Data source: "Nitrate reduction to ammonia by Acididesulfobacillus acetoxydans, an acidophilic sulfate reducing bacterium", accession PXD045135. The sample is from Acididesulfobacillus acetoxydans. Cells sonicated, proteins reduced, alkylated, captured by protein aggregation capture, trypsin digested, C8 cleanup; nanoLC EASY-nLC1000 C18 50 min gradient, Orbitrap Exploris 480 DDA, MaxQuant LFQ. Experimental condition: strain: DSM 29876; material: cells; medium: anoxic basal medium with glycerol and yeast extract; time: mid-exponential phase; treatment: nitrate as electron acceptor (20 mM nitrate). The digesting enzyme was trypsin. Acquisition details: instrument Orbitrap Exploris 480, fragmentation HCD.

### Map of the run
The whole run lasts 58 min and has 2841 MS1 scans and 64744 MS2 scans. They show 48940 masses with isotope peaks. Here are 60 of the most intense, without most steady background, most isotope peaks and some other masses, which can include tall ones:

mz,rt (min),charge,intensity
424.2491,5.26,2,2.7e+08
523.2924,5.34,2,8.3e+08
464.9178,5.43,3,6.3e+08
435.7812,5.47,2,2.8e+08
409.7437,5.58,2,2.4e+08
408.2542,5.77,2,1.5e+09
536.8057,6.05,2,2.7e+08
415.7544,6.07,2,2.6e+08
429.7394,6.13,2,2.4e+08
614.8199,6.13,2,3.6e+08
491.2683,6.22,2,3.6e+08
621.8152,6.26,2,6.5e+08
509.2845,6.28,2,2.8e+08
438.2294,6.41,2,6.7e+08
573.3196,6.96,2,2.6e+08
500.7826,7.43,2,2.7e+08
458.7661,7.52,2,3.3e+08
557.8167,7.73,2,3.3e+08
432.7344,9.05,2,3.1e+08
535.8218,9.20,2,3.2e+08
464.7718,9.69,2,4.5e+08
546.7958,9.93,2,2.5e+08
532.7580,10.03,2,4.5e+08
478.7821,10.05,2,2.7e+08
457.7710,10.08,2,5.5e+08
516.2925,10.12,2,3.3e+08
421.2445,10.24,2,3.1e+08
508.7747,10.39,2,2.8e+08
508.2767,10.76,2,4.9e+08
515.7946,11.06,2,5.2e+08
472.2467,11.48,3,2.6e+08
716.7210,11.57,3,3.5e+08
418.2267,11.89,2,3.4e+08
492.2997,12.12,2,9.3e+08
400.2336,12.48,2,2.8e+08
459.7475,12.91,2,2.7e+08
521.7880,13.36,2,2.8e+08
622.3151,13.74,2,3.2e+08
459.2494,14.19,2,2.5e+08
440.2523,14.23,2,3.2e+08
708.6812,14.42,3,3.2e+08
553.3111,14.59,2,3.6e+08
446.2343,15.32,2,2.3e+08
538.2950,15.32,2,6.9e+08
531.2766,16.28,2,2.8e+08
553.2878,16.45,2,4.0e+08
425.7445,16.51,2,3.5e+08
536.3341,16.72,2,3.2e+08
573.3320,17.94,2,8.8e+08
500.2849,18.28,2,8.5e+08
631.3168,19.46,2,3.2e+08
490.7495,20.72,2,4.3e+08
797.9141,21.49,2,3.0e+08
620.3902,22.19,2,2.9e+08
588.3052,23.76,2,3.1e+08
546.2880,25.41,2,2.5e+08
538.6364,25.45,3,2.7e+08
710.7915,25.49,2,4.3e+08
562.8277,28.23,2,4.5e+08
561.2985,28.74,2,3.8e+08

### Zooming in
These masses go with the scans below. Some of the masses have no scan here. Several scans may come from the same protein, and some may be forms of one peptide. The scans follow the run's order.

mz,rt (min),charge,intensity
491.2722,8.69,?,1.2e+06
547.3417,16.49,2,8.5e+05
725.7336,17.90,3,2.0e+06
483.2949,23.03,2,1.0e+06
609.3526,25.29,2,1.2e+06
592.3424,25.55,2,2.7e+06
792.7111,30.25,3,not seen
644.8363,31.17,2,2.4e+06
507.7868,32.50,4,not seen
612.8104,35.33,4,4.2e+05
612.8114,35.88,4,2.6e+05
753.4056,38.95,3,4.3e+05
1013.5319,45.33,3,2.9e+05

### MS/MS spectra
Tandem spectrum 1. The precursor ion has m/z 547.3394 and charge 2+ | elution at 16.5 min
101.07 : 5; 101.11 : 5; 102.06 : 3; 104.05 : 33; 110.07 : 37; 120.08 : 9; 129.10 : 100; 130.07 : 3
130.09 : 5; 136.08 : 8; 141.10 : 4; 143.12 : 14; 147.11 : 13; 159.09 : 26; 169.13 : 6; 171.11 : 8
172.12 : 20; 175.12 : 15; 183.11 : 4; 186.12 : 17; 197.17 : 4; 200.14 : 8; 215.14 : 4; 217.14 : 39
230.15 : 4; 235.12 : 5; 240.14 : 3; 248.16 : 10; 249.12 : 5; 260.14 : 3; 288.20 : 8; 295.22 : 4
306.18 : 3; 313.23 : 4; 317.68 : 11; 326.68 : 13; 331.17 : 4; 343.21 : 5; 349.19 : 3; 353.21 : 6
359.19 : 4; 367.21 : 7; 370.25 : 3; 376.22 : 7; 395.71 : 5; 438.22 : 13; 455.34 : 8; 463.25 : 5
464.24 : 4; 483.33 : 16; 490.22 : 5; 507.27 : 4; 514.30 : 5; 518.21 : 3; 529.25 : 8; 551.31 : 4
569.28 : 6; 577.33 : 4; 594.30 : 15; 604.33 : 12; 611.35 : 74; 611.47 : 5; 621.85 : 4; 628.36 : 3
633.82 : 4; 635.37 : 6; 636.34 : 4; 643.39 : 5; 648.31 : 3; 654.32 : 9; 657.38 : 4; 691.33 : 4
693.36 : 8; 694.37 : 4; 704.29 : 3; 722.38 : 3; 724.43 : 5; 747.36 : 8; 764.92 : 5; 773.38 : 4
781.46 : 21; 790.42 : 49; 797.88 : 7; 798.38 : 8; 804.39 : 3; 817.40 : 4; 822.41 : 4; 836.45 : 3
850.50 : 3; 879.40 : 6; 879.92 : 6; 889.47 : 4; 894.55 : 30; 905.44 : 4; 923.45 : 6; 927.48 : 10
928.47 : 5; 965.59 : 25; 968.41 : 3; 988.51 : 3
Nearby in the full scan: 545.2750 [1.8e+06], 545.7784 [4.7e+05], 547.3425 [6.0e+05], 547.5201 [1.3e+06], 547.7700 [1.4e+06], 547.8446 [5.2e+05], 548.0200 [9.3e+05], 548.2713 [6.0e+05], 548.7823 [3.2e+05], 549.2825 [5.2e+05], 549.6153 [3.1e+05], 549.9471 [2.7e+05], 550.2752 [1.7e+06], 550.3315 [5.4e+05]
Leading candidate: KALGIPPEIR (fairly high, 90%)
Source protein: Nitroreductase family (DEACI_2086, A0A8S0W828)
Ions assigned: {"a(1)": 101.11, "immonium E": 102.06, "y(1)": 175.12, "b(2)-NH3": 183.11, "b(2)": 200.14, "y(2)": 288.20, "b(3)-H2O": 295.22, "y(5)++": 306.18, "b(3)": 313.23, "b(4)": 370.25, "a(5)": 455.34, "b(5)": 483.33, "y(4)": 514.30, "y(5)": 611.35, "y(6)": 724.43, "y(7)": 781.46, "y(8)": 894.55, "y(9)": 965.59}
Looks chimeric with: MLGKYTWGDAHHPVMSQTK, 4+, precursor 547.52. Ions: y(1) 147.11, y(2) 248.16, y(3) 376.22, y(4) 463.25, y(5) 594.30, y(6) 693.36, y(7) 790.42, y(8) 927.48

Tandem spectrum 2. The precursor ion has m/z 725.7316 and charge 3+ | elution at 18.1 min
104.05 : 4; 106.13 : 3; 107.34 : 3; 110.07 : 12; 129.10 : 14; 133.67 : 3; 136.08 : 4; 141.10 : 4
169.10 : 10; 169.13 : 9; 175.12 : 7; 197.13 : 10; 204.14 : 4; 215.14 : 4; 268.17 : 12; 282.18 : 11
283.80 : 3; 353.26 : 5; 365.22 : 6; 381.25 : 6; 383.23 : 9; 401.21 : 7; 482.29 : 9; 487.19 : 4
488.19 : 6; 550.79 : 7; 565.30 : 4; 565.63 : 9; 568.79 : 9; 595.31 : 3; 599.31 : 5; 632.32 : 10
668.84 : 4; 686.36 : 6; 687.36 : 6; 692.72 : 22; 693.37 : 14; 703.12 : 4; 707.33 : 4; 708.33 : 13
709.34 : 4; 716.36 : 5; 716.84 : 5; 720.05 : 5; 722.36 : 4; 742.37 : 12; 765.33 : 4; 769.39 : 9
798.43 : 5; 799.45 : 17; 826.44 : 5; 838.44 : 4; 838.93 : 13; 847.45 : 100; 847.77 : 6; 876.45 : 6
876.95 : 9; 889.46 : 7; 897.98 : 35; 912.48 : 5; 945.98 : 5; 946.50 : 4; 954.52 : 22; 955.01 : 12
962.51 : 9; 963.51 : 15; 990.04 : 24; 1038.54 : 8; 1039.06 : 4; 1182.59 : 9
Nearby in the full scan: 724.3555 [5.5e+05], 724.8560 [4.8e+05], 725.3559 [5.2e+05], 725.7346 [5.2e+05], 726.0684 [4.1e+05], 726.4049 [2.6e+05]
Leading candidate: VPALTPLGYPNQERNPRPR (fairly high, 90%)
Source protein: Nitroreductase family (DEACI_2086, A0A8S0W828)
Ions assigned: {"immonium Y": 136.08, "internal PA-CO": 141.10, "internal PA": 169.10, "a(2)": 169.13, "y(1)": 175.12, "b(2)": 197.13, "internal LT": 215.14, "b(3)": 268.17, "internal PAL": 282.18, "a(4)": 353.26, "b(4)": 381.25, "internal PALT": 383.23, "b(5)": 482.29, "precursor-NH3+++": 720.05, "y(12)++": 742.37, "y(14)-H2O++": 838.44, "y(14)-NH3++": 838.93, "y(14)++": 847.45, "y(15)-NH3++": 889.46, "y(15)++": 897.98, "y(16)++": 954.52, "y(17)++": 990.04, "y(18)++": 1038.54}

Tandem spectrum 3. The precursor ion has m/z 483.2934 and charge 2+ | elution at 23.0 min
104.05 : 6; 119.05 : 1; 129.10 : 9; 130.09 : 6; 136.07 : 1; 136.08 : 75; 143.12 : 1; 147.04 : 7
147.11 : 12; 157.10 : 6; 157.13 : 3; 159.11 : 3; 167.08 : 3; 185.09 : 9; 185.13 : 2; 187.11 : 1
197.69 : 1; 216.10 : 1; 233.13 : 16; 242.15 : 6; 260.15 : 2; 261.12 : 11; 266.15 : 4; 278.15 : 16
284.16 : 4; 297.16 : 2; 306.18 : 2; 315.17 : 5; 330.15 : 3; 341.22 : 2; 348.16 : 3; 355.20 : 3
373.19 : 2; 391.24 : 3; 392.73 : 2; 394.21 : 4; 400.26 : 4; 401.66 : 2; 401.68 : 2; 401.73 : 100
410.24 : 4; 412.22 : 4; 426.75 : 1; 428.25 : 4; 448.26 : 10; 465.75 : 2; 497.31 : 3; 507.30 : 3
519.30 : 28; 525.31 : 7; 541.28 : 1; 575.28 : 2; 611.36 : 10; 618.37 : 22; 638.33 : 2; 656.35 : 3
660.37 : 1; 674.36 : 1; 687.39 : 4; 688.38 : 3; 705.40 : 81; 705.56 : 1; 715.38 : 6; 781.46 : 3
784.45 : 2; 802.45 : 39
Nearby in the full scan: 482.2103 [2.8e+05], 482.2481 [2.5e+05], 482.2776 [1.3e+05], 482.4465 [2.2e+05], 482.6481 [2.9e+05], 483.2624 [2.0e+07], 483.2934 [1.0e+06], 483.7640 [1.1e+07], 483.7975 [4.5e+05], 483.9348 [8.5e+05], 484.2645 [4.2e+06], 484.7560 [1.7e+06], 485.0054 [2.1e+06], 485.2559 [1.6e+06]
Leading candidate: unknown
Several fragments fit a peptide of similar m/z: YPSVAGIMK, 2+, precursor 483.26. Ions: y(1) 147.11, b(2) 261.12, y(2) 278.15, b(3) 348.16, y(3) 391.24, y(4) 448.26, y(5) 519.30, b(6) 575.28, y(6) 618.37, y(7) 705.40, y(8) 802.45

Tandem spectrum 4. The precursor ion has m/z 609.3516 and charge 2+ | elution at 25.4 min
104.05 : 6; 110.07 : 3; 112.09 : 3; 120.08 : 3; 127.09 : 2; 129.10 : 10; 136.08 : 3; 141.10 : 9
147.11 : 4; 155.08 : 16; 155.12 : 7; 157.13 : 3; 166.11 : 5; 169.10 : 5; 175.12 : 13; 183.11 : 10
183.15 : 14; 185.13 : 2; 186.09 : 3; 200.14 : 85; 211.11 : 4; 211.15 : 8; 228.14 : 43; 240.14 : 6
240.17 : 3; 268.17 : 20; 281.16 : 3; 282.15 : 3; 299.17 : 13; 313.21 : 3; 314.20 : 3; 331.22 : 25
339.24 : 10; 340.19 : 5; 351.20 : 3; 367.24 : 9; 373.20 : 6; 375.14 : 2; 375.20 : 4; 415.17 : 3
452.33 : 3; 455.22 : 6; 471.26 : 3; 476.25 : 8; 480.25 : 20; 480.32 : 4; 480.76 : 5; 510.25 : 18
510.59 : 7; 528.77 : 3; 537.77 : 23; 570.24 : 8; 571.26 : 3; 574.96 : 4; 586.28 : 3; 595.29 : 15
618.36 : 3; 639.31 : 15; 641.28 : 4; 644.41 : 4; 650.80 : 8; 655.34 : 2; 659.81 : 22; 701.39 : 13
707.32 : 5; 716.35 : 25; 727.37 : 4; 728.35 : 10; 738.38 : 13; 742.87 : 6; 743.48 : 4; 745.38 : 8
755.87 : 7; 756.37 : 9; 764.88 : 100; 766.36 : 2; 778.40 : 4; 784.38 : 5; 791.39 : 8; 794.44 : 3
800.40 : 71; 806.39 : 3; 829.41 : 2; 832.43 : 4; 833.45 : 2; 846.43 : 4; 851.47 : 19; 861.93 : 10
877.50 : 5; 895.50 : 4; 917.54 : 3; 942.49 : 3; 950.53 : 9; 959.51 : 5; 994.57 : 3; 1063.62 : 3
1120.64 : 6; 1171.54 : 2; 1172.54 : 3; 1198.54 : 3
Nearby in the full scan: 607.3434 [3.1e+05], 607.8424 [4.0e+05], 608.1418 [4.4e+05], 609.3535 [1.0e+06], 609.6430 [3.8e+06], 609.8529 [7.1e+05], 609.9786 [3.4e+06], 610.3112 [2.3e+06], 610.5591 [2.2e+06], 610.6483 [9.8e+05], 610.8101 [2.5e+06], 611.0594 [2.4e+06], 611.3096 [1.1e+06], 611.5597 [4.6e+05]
Leading candidate: PGLVLVYTGNGK (fairly high, 90%)
Source protein: Cob(I)yrinic acid a,c-diamide adenosyltransferase (DEACI_1920, A0A8S0XBI1)
Ions assigned: {"a(2)": 127.09, "y(1)-H2O": 129.10, "immonium Y": 136.08, "y(1)": 147.11, "b(2)": 155.08, "a(3)": 240.17, "b(3)": 268.17, "a(4)": 339.24, "b(4)": 367.24, "y(4)": 375.20, "a(5)": 452.33, "y(5)": 476.25, "b(5)": 480.32, "y(6)": 639.31, "y(7)": 738.38, "y(8)-H2O": 833.45, "y(8)": 851.47, "y(9)": 950.53, "y(10)": 1063.62, "y(11)": 1120.64}

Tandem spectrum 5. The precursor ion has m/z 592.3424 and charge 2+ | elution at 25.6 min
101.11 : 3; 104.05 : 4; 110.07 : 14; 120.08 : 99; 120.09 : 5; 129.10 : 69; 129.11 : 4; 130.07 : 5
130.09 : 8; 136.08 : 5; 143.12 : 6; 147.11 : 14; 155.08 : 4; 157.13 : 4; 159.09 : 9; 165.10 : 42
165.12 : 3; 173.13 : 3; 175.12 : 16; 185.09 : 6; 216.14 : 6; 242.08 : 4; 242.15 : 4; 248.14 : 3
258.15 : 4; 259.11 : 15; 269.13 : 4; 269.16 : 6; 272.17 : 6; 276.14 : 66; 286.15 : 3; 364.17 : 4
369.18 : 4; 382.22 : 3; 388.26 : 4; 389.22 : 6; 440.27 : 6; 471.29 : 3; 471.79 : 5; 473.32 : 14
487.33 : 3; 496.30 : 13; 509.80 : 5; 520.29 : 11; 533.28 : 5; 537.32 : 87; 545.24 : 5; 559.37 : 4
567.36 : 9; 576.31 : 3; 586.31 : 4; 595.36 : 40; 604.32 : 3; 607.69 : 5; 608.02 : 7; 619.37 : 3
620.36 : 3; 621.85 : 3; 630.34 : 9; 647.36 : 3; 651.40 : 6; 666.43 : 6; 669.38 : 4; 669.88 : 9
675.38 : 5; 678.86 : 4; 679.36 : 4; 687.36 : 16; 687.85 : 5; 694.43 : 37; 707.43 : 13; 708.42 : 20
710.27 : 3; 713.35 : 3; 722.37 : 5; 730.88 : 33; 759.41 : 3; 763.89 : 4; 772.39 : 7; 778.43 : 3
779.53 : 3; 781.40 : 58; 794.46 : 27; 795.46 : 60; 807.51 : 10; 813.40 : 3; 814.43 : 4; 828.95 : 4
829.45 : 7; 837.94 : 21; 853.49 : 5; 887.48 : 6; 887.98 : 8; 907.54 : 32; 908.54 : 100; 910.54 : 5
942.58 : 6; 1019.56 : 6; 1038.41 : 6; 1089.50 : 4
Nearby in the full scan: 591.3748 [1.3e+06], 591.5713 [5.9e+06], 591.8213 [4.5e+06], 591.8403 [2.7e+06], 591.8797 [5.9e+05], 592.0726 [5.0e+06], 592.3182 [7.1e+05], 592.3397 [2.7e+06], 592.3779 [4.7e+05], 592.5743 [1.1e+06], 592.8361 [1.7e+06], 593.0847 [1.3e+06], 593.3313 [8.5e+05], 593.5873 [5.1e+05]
Leading candidate: no peptide assigned
Several fragments fit a peptide of similar m/z: FQLSGIPPAPR, 2+, precursor 591.84. Ions: y(1) 175.12, y(2) 272.17, b(2) 276.14, b(3) 389.22, b(5) 533.28, y(5) 537.32, y(8) 794.46, y(9) 907.54

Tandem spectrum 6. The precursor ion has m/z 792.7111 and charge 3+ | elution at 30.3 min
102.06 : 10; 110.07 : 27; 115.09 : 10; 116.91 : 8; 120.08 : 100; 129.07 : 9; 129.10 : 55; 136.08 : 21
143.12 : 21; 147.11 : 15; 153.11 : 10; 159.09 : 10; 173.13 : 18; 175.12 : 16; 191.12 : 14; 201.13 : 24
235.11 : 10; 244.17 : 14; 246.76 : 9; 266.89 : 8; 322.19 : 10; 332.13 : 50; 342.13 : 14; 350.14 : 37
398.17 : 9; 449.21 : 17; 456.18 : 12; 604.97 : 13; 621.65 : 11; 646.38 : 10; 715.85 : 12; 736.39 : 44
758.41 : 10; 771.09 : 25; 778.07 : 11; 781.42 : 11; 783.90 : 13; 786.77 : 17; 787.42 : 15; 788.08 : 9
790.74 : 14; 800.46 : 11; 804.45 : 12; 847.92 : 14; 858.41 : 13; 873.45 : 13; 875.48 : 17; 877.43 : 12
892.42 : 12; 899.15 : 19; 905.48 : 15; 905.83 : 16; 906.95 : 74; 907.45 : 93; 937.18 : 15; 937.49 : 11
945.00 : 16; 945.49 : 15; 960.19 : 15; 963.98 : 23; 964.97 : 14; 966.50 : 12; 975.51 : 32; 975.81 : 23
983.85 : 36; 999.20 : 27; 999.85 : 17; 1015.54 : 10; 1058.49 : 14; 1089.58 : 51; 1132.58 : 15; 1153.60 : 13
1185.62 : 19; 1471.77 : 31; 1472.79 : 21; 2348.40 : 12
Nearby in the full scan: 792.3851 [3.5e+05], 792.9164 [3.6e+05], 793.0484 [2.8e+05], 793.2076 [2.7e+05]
Leading candidate: DSFVNPEDPDAVDVAMAKEGLR at M+1 (medium, 70%); or DSFVN(+0.98)PEDPDAVDVAMAKEGLR (very low, 20%)
The 1 Da shift has two readings: isotope or deamidation.
Source protein: Cob(I)yrinic acid a,c-diamide adenosyltransferase (DEACI_1920, A0A8S0XBI1)
Ions assigned (top candidate): {"immonium E": 102.06, "immonium F": 120.08, "y(1)": 175.12, "b(3)-H2O": 332.13, "internal PED": 342.13, "b(3)": 350.14, "b(4)": 449.21, "internal NPED": 456.18, "y(14)++": 736.39, "y(7)-NH3": 787.42, "y(7)": 804.45, "y(16)++": 858.41, "y(8)": 875.48, "y(17)++": 906.95, "y(17)++ isotope": 907.45, "y(18)++": 963.98, "y(10)": 1089.58, "y(14)": 1471.77}

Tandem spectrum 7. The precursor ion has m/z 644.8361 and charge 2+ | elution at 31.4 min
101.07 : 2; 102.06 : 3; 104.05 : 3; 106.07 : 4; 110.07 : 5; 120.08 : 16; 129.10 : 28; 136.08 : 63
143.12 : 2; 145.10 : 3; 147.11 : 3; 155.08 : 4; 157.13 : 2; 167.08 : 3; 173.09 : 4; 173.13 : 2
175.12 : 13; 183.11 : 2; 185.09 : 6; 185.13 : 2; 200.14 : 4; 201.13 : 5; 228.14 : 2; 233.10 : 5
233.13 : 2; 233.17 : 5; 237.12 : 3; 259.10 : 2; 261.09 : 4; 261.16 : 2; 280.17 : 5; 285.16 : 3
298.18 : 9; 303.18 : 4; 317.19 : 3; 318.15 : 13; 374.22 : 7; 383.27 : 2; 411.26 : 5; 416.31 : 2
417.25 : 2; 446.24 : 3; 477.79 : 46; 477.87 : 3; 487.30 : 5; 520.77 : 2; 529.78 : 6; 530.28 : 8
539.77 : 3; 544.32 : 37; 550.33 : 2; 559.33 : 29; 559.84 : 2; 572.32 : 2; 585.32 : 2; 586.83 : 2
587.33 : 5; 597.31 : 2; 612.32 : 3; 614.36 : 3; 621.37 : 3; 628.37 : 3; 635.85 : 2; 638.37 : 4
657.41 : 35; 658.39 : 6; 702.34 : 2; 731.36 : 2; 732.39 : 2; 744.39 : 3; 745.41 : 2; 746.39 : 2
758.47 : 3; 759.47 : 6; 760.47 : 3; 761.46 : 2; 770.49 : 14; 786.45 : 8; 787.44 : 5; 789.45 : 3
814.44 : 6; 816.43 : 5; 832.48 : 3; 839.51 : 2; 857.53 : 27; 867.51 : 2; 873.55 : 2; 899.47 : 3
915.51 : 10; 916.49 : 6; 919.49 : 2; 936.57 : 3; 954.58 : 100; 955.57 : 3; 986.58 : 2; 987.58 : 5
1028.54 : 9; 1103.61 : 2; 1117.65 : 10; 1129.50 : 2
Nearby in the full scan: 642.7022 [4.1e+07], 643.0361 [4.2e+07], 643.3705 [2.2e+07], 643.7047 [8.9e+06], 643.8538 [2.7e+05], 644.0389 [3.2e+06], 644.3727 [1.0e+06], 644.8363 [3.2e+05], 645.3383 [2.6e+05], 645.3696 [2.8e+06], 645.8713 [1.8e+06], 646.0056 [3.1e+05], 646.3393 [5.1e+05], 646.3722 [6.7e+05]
Leading candidate: EMIEQVLEAAR (fairly high, 90%)
Source protein: Nitroreductase family (DEACI_2086, A0A8S0W828)
Ions assigned: {"immonium Q": 101.07, "a(1)": 102.06, "immonium M": 104.05, "y(1)": 175.12, "a(2)": 233.10, "b(2)": 261.09, "y(5)++": 280.17, "y(3)": 317.19, "y(4)": 446.24, "y(5)": 559.33, "y(6)": 658.39, "y(7)": 786.45, "y(8)": 915.51}
Looks chimeric with: ATYPSLLGLAGAR, 2+, precursor 645.37. Ions: b(2) 173.09, y(3) 303.18, y(4) 374.22, y(5) 487.30, y(6) 544.32, y(7) 657.41, y(8) 770.49, y(9) 857.53, y(10) 954.58, y(11) 1117.65

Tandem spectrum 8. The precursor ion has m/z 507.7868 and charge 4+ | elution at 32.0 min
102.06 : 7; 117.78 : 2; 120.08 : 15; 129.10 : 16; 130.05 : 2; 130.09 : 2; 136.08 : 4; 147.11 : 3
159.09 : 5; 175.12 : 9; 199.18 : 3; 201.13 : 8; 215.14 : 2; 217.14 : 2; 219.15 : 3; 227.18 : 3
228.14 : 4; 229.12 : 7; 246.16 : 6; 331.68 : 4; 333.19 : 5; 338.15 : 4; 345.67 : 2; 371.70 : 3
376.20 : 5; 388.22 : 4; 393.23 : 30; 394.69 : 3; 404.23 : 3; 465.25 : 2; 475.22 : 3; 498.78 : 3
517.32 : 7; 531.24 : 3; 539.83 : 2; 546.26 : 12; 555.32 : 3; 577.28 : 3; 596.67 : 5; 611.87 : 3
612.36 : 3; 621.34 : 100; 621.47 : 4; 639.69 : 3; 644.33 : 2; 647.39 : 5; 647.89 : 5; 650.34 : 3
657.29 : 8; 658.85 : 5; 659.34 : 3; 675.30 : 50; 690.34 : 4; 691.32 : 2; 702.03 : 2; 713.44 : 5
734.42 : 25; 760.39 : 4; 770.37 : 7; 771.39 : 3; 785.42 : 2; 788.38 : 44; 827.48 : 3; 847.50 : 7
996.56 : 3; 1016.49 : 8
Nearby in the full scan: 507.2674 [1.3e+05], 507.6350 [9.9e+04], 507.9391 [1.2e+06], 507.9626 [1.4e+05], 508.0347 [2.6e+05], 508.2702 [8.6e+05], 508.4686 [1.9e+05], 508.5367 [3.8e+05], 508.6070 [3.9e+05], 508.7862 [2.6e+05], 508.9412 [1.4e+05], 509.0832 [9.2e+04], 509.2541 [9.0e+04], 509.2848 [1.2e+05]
Leading candidate: none found
Several fragments fit a peptide of similar m/z: SGKSDAELLDIFAR, 3+, precursor 507.94. Ions: y(1) 175.12, y(2) 246.16, y(3) 393.23, b(5) 475.22, y(5) 621.34, b(7) 675.30, y(6) 734.42, b(8) 788.38, y(7) 847.50, b(10) 1016.49

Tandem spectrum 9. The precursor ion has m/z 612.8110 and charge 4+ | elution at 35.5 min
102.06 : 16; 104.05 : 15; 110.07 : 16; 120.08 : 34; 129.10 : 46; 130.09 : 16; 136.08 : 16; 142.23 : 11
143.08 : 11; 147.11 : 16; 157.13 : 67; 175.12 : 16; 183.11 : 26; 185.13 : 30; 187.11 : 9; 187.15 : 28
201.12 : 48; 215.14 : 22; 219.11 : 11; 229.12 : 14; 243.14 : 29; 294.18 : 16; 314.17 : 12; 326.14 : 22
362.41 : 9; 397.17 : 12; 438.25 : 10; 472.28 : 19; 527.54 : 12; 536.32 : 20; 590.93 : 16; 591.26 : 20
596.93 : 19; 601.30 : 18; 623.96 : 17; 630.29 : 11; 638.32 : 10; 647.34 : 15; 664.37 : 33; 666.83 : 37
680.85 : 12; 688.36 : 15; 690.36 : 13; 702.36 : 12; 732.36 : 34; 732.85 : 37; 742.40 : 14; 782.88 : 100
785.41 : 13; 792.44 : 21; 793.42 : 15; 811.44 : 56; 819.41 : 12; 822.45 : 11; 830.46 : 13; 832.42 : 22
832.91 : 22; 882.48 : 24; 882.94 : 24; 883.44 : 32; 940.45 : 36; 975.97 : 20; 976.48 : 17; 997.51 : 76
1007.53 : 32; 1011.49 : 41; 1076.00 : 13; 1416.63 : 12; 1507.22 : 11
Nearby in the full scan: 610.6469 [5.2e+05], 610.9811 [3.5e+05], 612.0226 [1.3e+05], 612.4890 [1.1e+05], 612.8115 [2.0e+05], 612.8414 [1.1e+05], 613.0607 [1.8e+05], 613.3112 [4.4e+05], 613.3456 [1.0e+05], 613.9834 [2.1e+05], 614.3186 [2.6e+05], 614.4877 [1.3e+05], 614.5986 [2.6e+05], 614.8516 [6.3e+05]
Leading candidate: AIIEAADTVTMMEEIRHAYQR (high, 99%)
Source protein: Cob(I)yrinic acid a,c-diamide adenosyltransferase (DEACI_1920, A0A8S0XBI1)
Ions assigned: {"immonium E": 102.06, "immonium M": 104.05, "immonium H": 110.07, "immonium Y": 136.08, "a(2)": 157.13, "y(1)": 175.12, "b(2)": 185.13, "internal IEA": 314.17, "y(9)++": 601.30, "y(10)++": 666.83, "y(11)++": 732.36, "y(11)++ isotope": 732.85, "y(12)++": 782.88, "b(8)": 785.41, "y(13)++": 832.42, "y(14)++": 882.94, "y(14)++ isotope": 883.44, "y(15)++": 940.45, "y(16)++": 975.97, "y(17)++": 1011.49, "y(18)++": 1076.00}

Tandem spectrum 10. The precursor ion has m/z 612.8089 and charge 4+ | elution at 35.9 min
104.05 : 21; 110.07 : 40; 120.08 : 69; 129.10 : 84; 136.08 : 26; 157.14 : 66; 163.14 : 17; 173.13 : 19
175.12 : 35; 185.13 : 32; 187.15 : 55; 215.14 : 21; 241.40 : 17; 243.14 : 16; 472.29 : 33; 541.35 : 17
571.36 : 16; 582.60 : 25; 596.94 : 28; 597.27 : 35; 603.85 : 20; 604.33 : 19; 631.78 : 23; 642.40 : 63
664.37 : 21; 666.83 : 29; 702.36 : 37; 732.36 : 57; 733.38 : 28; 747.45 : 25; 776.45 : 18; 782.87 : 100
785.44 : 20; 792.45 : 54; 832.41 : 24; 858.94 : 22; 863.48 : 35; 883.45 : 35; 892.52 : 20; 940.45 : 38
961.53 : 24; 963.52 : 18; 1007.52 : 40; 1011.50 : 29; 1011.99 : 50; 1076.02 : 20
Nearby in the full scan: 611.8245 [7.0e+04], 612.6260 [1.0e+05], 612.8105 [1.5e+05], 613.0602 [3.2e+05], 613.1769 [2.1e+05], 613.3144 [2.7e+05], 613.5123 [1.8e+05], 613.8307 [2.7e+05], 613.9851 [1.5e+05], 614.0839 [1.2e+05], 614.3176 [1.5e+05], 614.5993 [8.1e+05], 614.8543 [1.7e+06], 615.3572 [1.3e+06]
Same precursor as scan 9 and at about the same time. Recurring here: scan 9's y(1), y(10)++, y(11)++, y(12)++, y(13)++, y(15)++, y(17)++ and y(18)++.
Leading candidate: AIIEAADTVTMMEEIRHAYQR (fairly high, 90%)
Source protein: Cob(I)yrinic acid a,c-diamide adenosyltransferase (DEACI_1920, A0A8S0XBI1)
Ions assigned: {"immonium M": 104.05, "immonium H": 110.07, "immonium Y": 136.08, "a(2)": 157.14, "y(1)": 175.12, "b(2)": 185.13, "y(10)++": 666.83, "y(11)++": 732.36, "y(12)++": 782.87, "y(13)++": 832.41, "y(15)++": 940.45, "y(17)++": 1011.50, "y(18)++": 1076.02}

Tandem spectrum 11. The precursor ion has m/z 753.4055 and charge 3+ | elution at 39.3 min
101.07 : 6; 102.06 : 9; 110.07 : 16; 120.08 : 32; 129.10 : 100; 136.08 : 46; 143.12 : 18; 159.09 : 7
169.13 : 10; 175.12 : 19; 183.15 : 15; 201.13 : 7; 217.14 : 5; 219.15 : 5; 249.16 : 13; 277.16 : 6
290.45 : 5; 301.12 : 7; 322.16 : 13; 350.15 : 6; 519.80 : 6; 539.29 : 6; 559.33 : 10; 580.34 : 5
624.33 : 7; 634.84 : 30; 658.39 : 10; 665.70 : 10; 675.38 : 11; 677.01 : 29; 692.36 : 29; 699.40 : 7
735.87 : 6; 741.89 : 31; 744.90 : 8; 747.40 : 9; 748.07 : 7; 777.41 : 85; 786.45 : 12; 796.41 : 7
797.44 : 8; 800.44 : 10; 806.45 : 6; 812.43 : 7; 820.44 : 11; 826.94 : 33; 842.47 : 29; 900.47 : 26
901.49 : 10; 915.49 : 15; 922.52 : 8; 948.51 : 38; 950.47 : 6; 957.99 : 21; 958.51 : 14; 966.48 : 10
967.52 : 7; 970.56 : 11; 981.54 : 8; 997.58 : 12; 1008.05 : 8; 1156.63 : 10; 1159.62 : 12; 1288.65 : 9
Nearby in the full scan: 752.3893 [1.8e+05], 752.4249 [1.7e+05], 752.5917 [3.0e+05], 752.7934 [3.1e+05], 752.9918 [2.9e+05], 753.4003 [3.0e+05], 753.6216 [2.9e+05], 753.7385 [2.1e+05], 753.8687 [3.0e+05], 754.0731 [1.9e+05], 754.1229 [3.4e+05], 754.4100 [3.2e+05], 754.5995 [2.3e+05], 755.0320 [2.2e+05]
Relative to scan 7, the neutral mass is about 969.54 Da heavier. The peaks in common include that scan's y(1), y(5), y(6), y(7) and y(8).
Leading candidate: AYKPDPVAKEMIEQVLEAAR (fairly high, 90%)
Source protein: Nitroreductase family (DEACI_2086, A0A8S0W828)
Ions assigned: {"immonium Q": 101.07, "immonium E": 102.06, "immonium Y": 136.08, "y(1)": 175.12, "y(5)": 559.33, "y(6)": 658.39, "precursor-H2O+++": 747.40, "y(7)": 786.45, "y(15)++": 842.47, "y(8)": 915.49, "y(17)++": 948.51, "y(10)": 1159.62, "y(11)": 1288.65}

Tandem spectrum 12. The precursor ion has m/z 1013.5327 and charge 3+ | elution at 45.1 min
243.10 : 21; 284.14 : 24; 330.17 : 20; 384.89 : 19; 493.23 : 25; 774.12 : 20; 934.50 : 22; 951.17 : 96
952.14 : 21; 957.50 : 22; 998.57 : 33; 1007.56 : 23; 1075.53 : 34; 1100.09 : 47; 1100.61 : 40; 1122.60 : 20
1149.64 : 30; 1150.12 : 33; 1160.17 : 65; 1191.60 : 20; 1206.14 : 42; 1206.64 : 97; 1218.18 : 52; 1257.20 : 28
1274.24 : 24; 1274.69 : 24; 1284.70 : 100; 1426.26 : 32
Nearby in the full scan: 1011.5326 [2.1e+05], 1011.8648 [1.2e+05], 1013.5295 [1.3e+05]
Leading candidate: unidentified

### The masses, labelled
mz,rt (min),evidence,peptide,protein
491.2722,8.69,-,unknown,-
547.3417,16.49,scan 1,KALGIPPEIR,Nitroreductase family (A0A8S0W828)
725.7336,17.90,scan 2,VPALTPLGYPNQERNPRPR,Nitroreductase family (A0A8S0W828)
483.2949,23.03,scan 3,unknown,-
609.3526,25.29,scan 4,PGLVLVYTGNGK,"Cob(I)yrinic acid a,c-diamide adenosyltransferase (A0A8S0XBI1)"
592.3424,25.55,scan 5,unknown,-
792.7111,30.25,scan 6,DSFVNPEDPDAVDVAMAKEGLR at M+1 (uncertain),"Cob(I)yrinic acid a,c-diamide adenosyltransferase (A0A8S0XBI1)"
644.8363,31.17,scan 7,EMIEQVLEAAR,Nitroreductase family (A0A8S0W828)
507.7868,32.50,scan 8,unknown,-
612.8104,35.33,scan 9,AIIEAADTVTMMEEIRHAYQR,"Cob(I)yrinic acid a,c-diamide adenosyltransferase (A0A8S0XBI1)"
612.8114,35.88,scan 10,AIIEAADTVTMMEEIRHAYQR,"Cob(I)yrinic acid a,c-diamide adenosyltransferase (A0A8S0XBI1)"
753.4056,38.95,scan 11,AYKPDPVAKEMIEQVLEAAR,Nitroreductase family (A0A8S0W828)
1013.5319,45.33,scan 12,unknown,-

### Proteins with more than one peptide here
- Scans 1, 2, 7 and 11: 4 peptides of Nitroreductase family (DEACI_2086, A0A8S0W828). These scans cover residues 15-34 and 133-161 of its 179 residues.
- Scans 4, 6, 9 and 10: 3 peptides of Cob(I)yrinic acid a,c-diamide adenosyltransferase (DEACI_1920, A0A8S0XBI1). These scans cover residues 2-13, 65-86 and 142-162 of its 172 residues.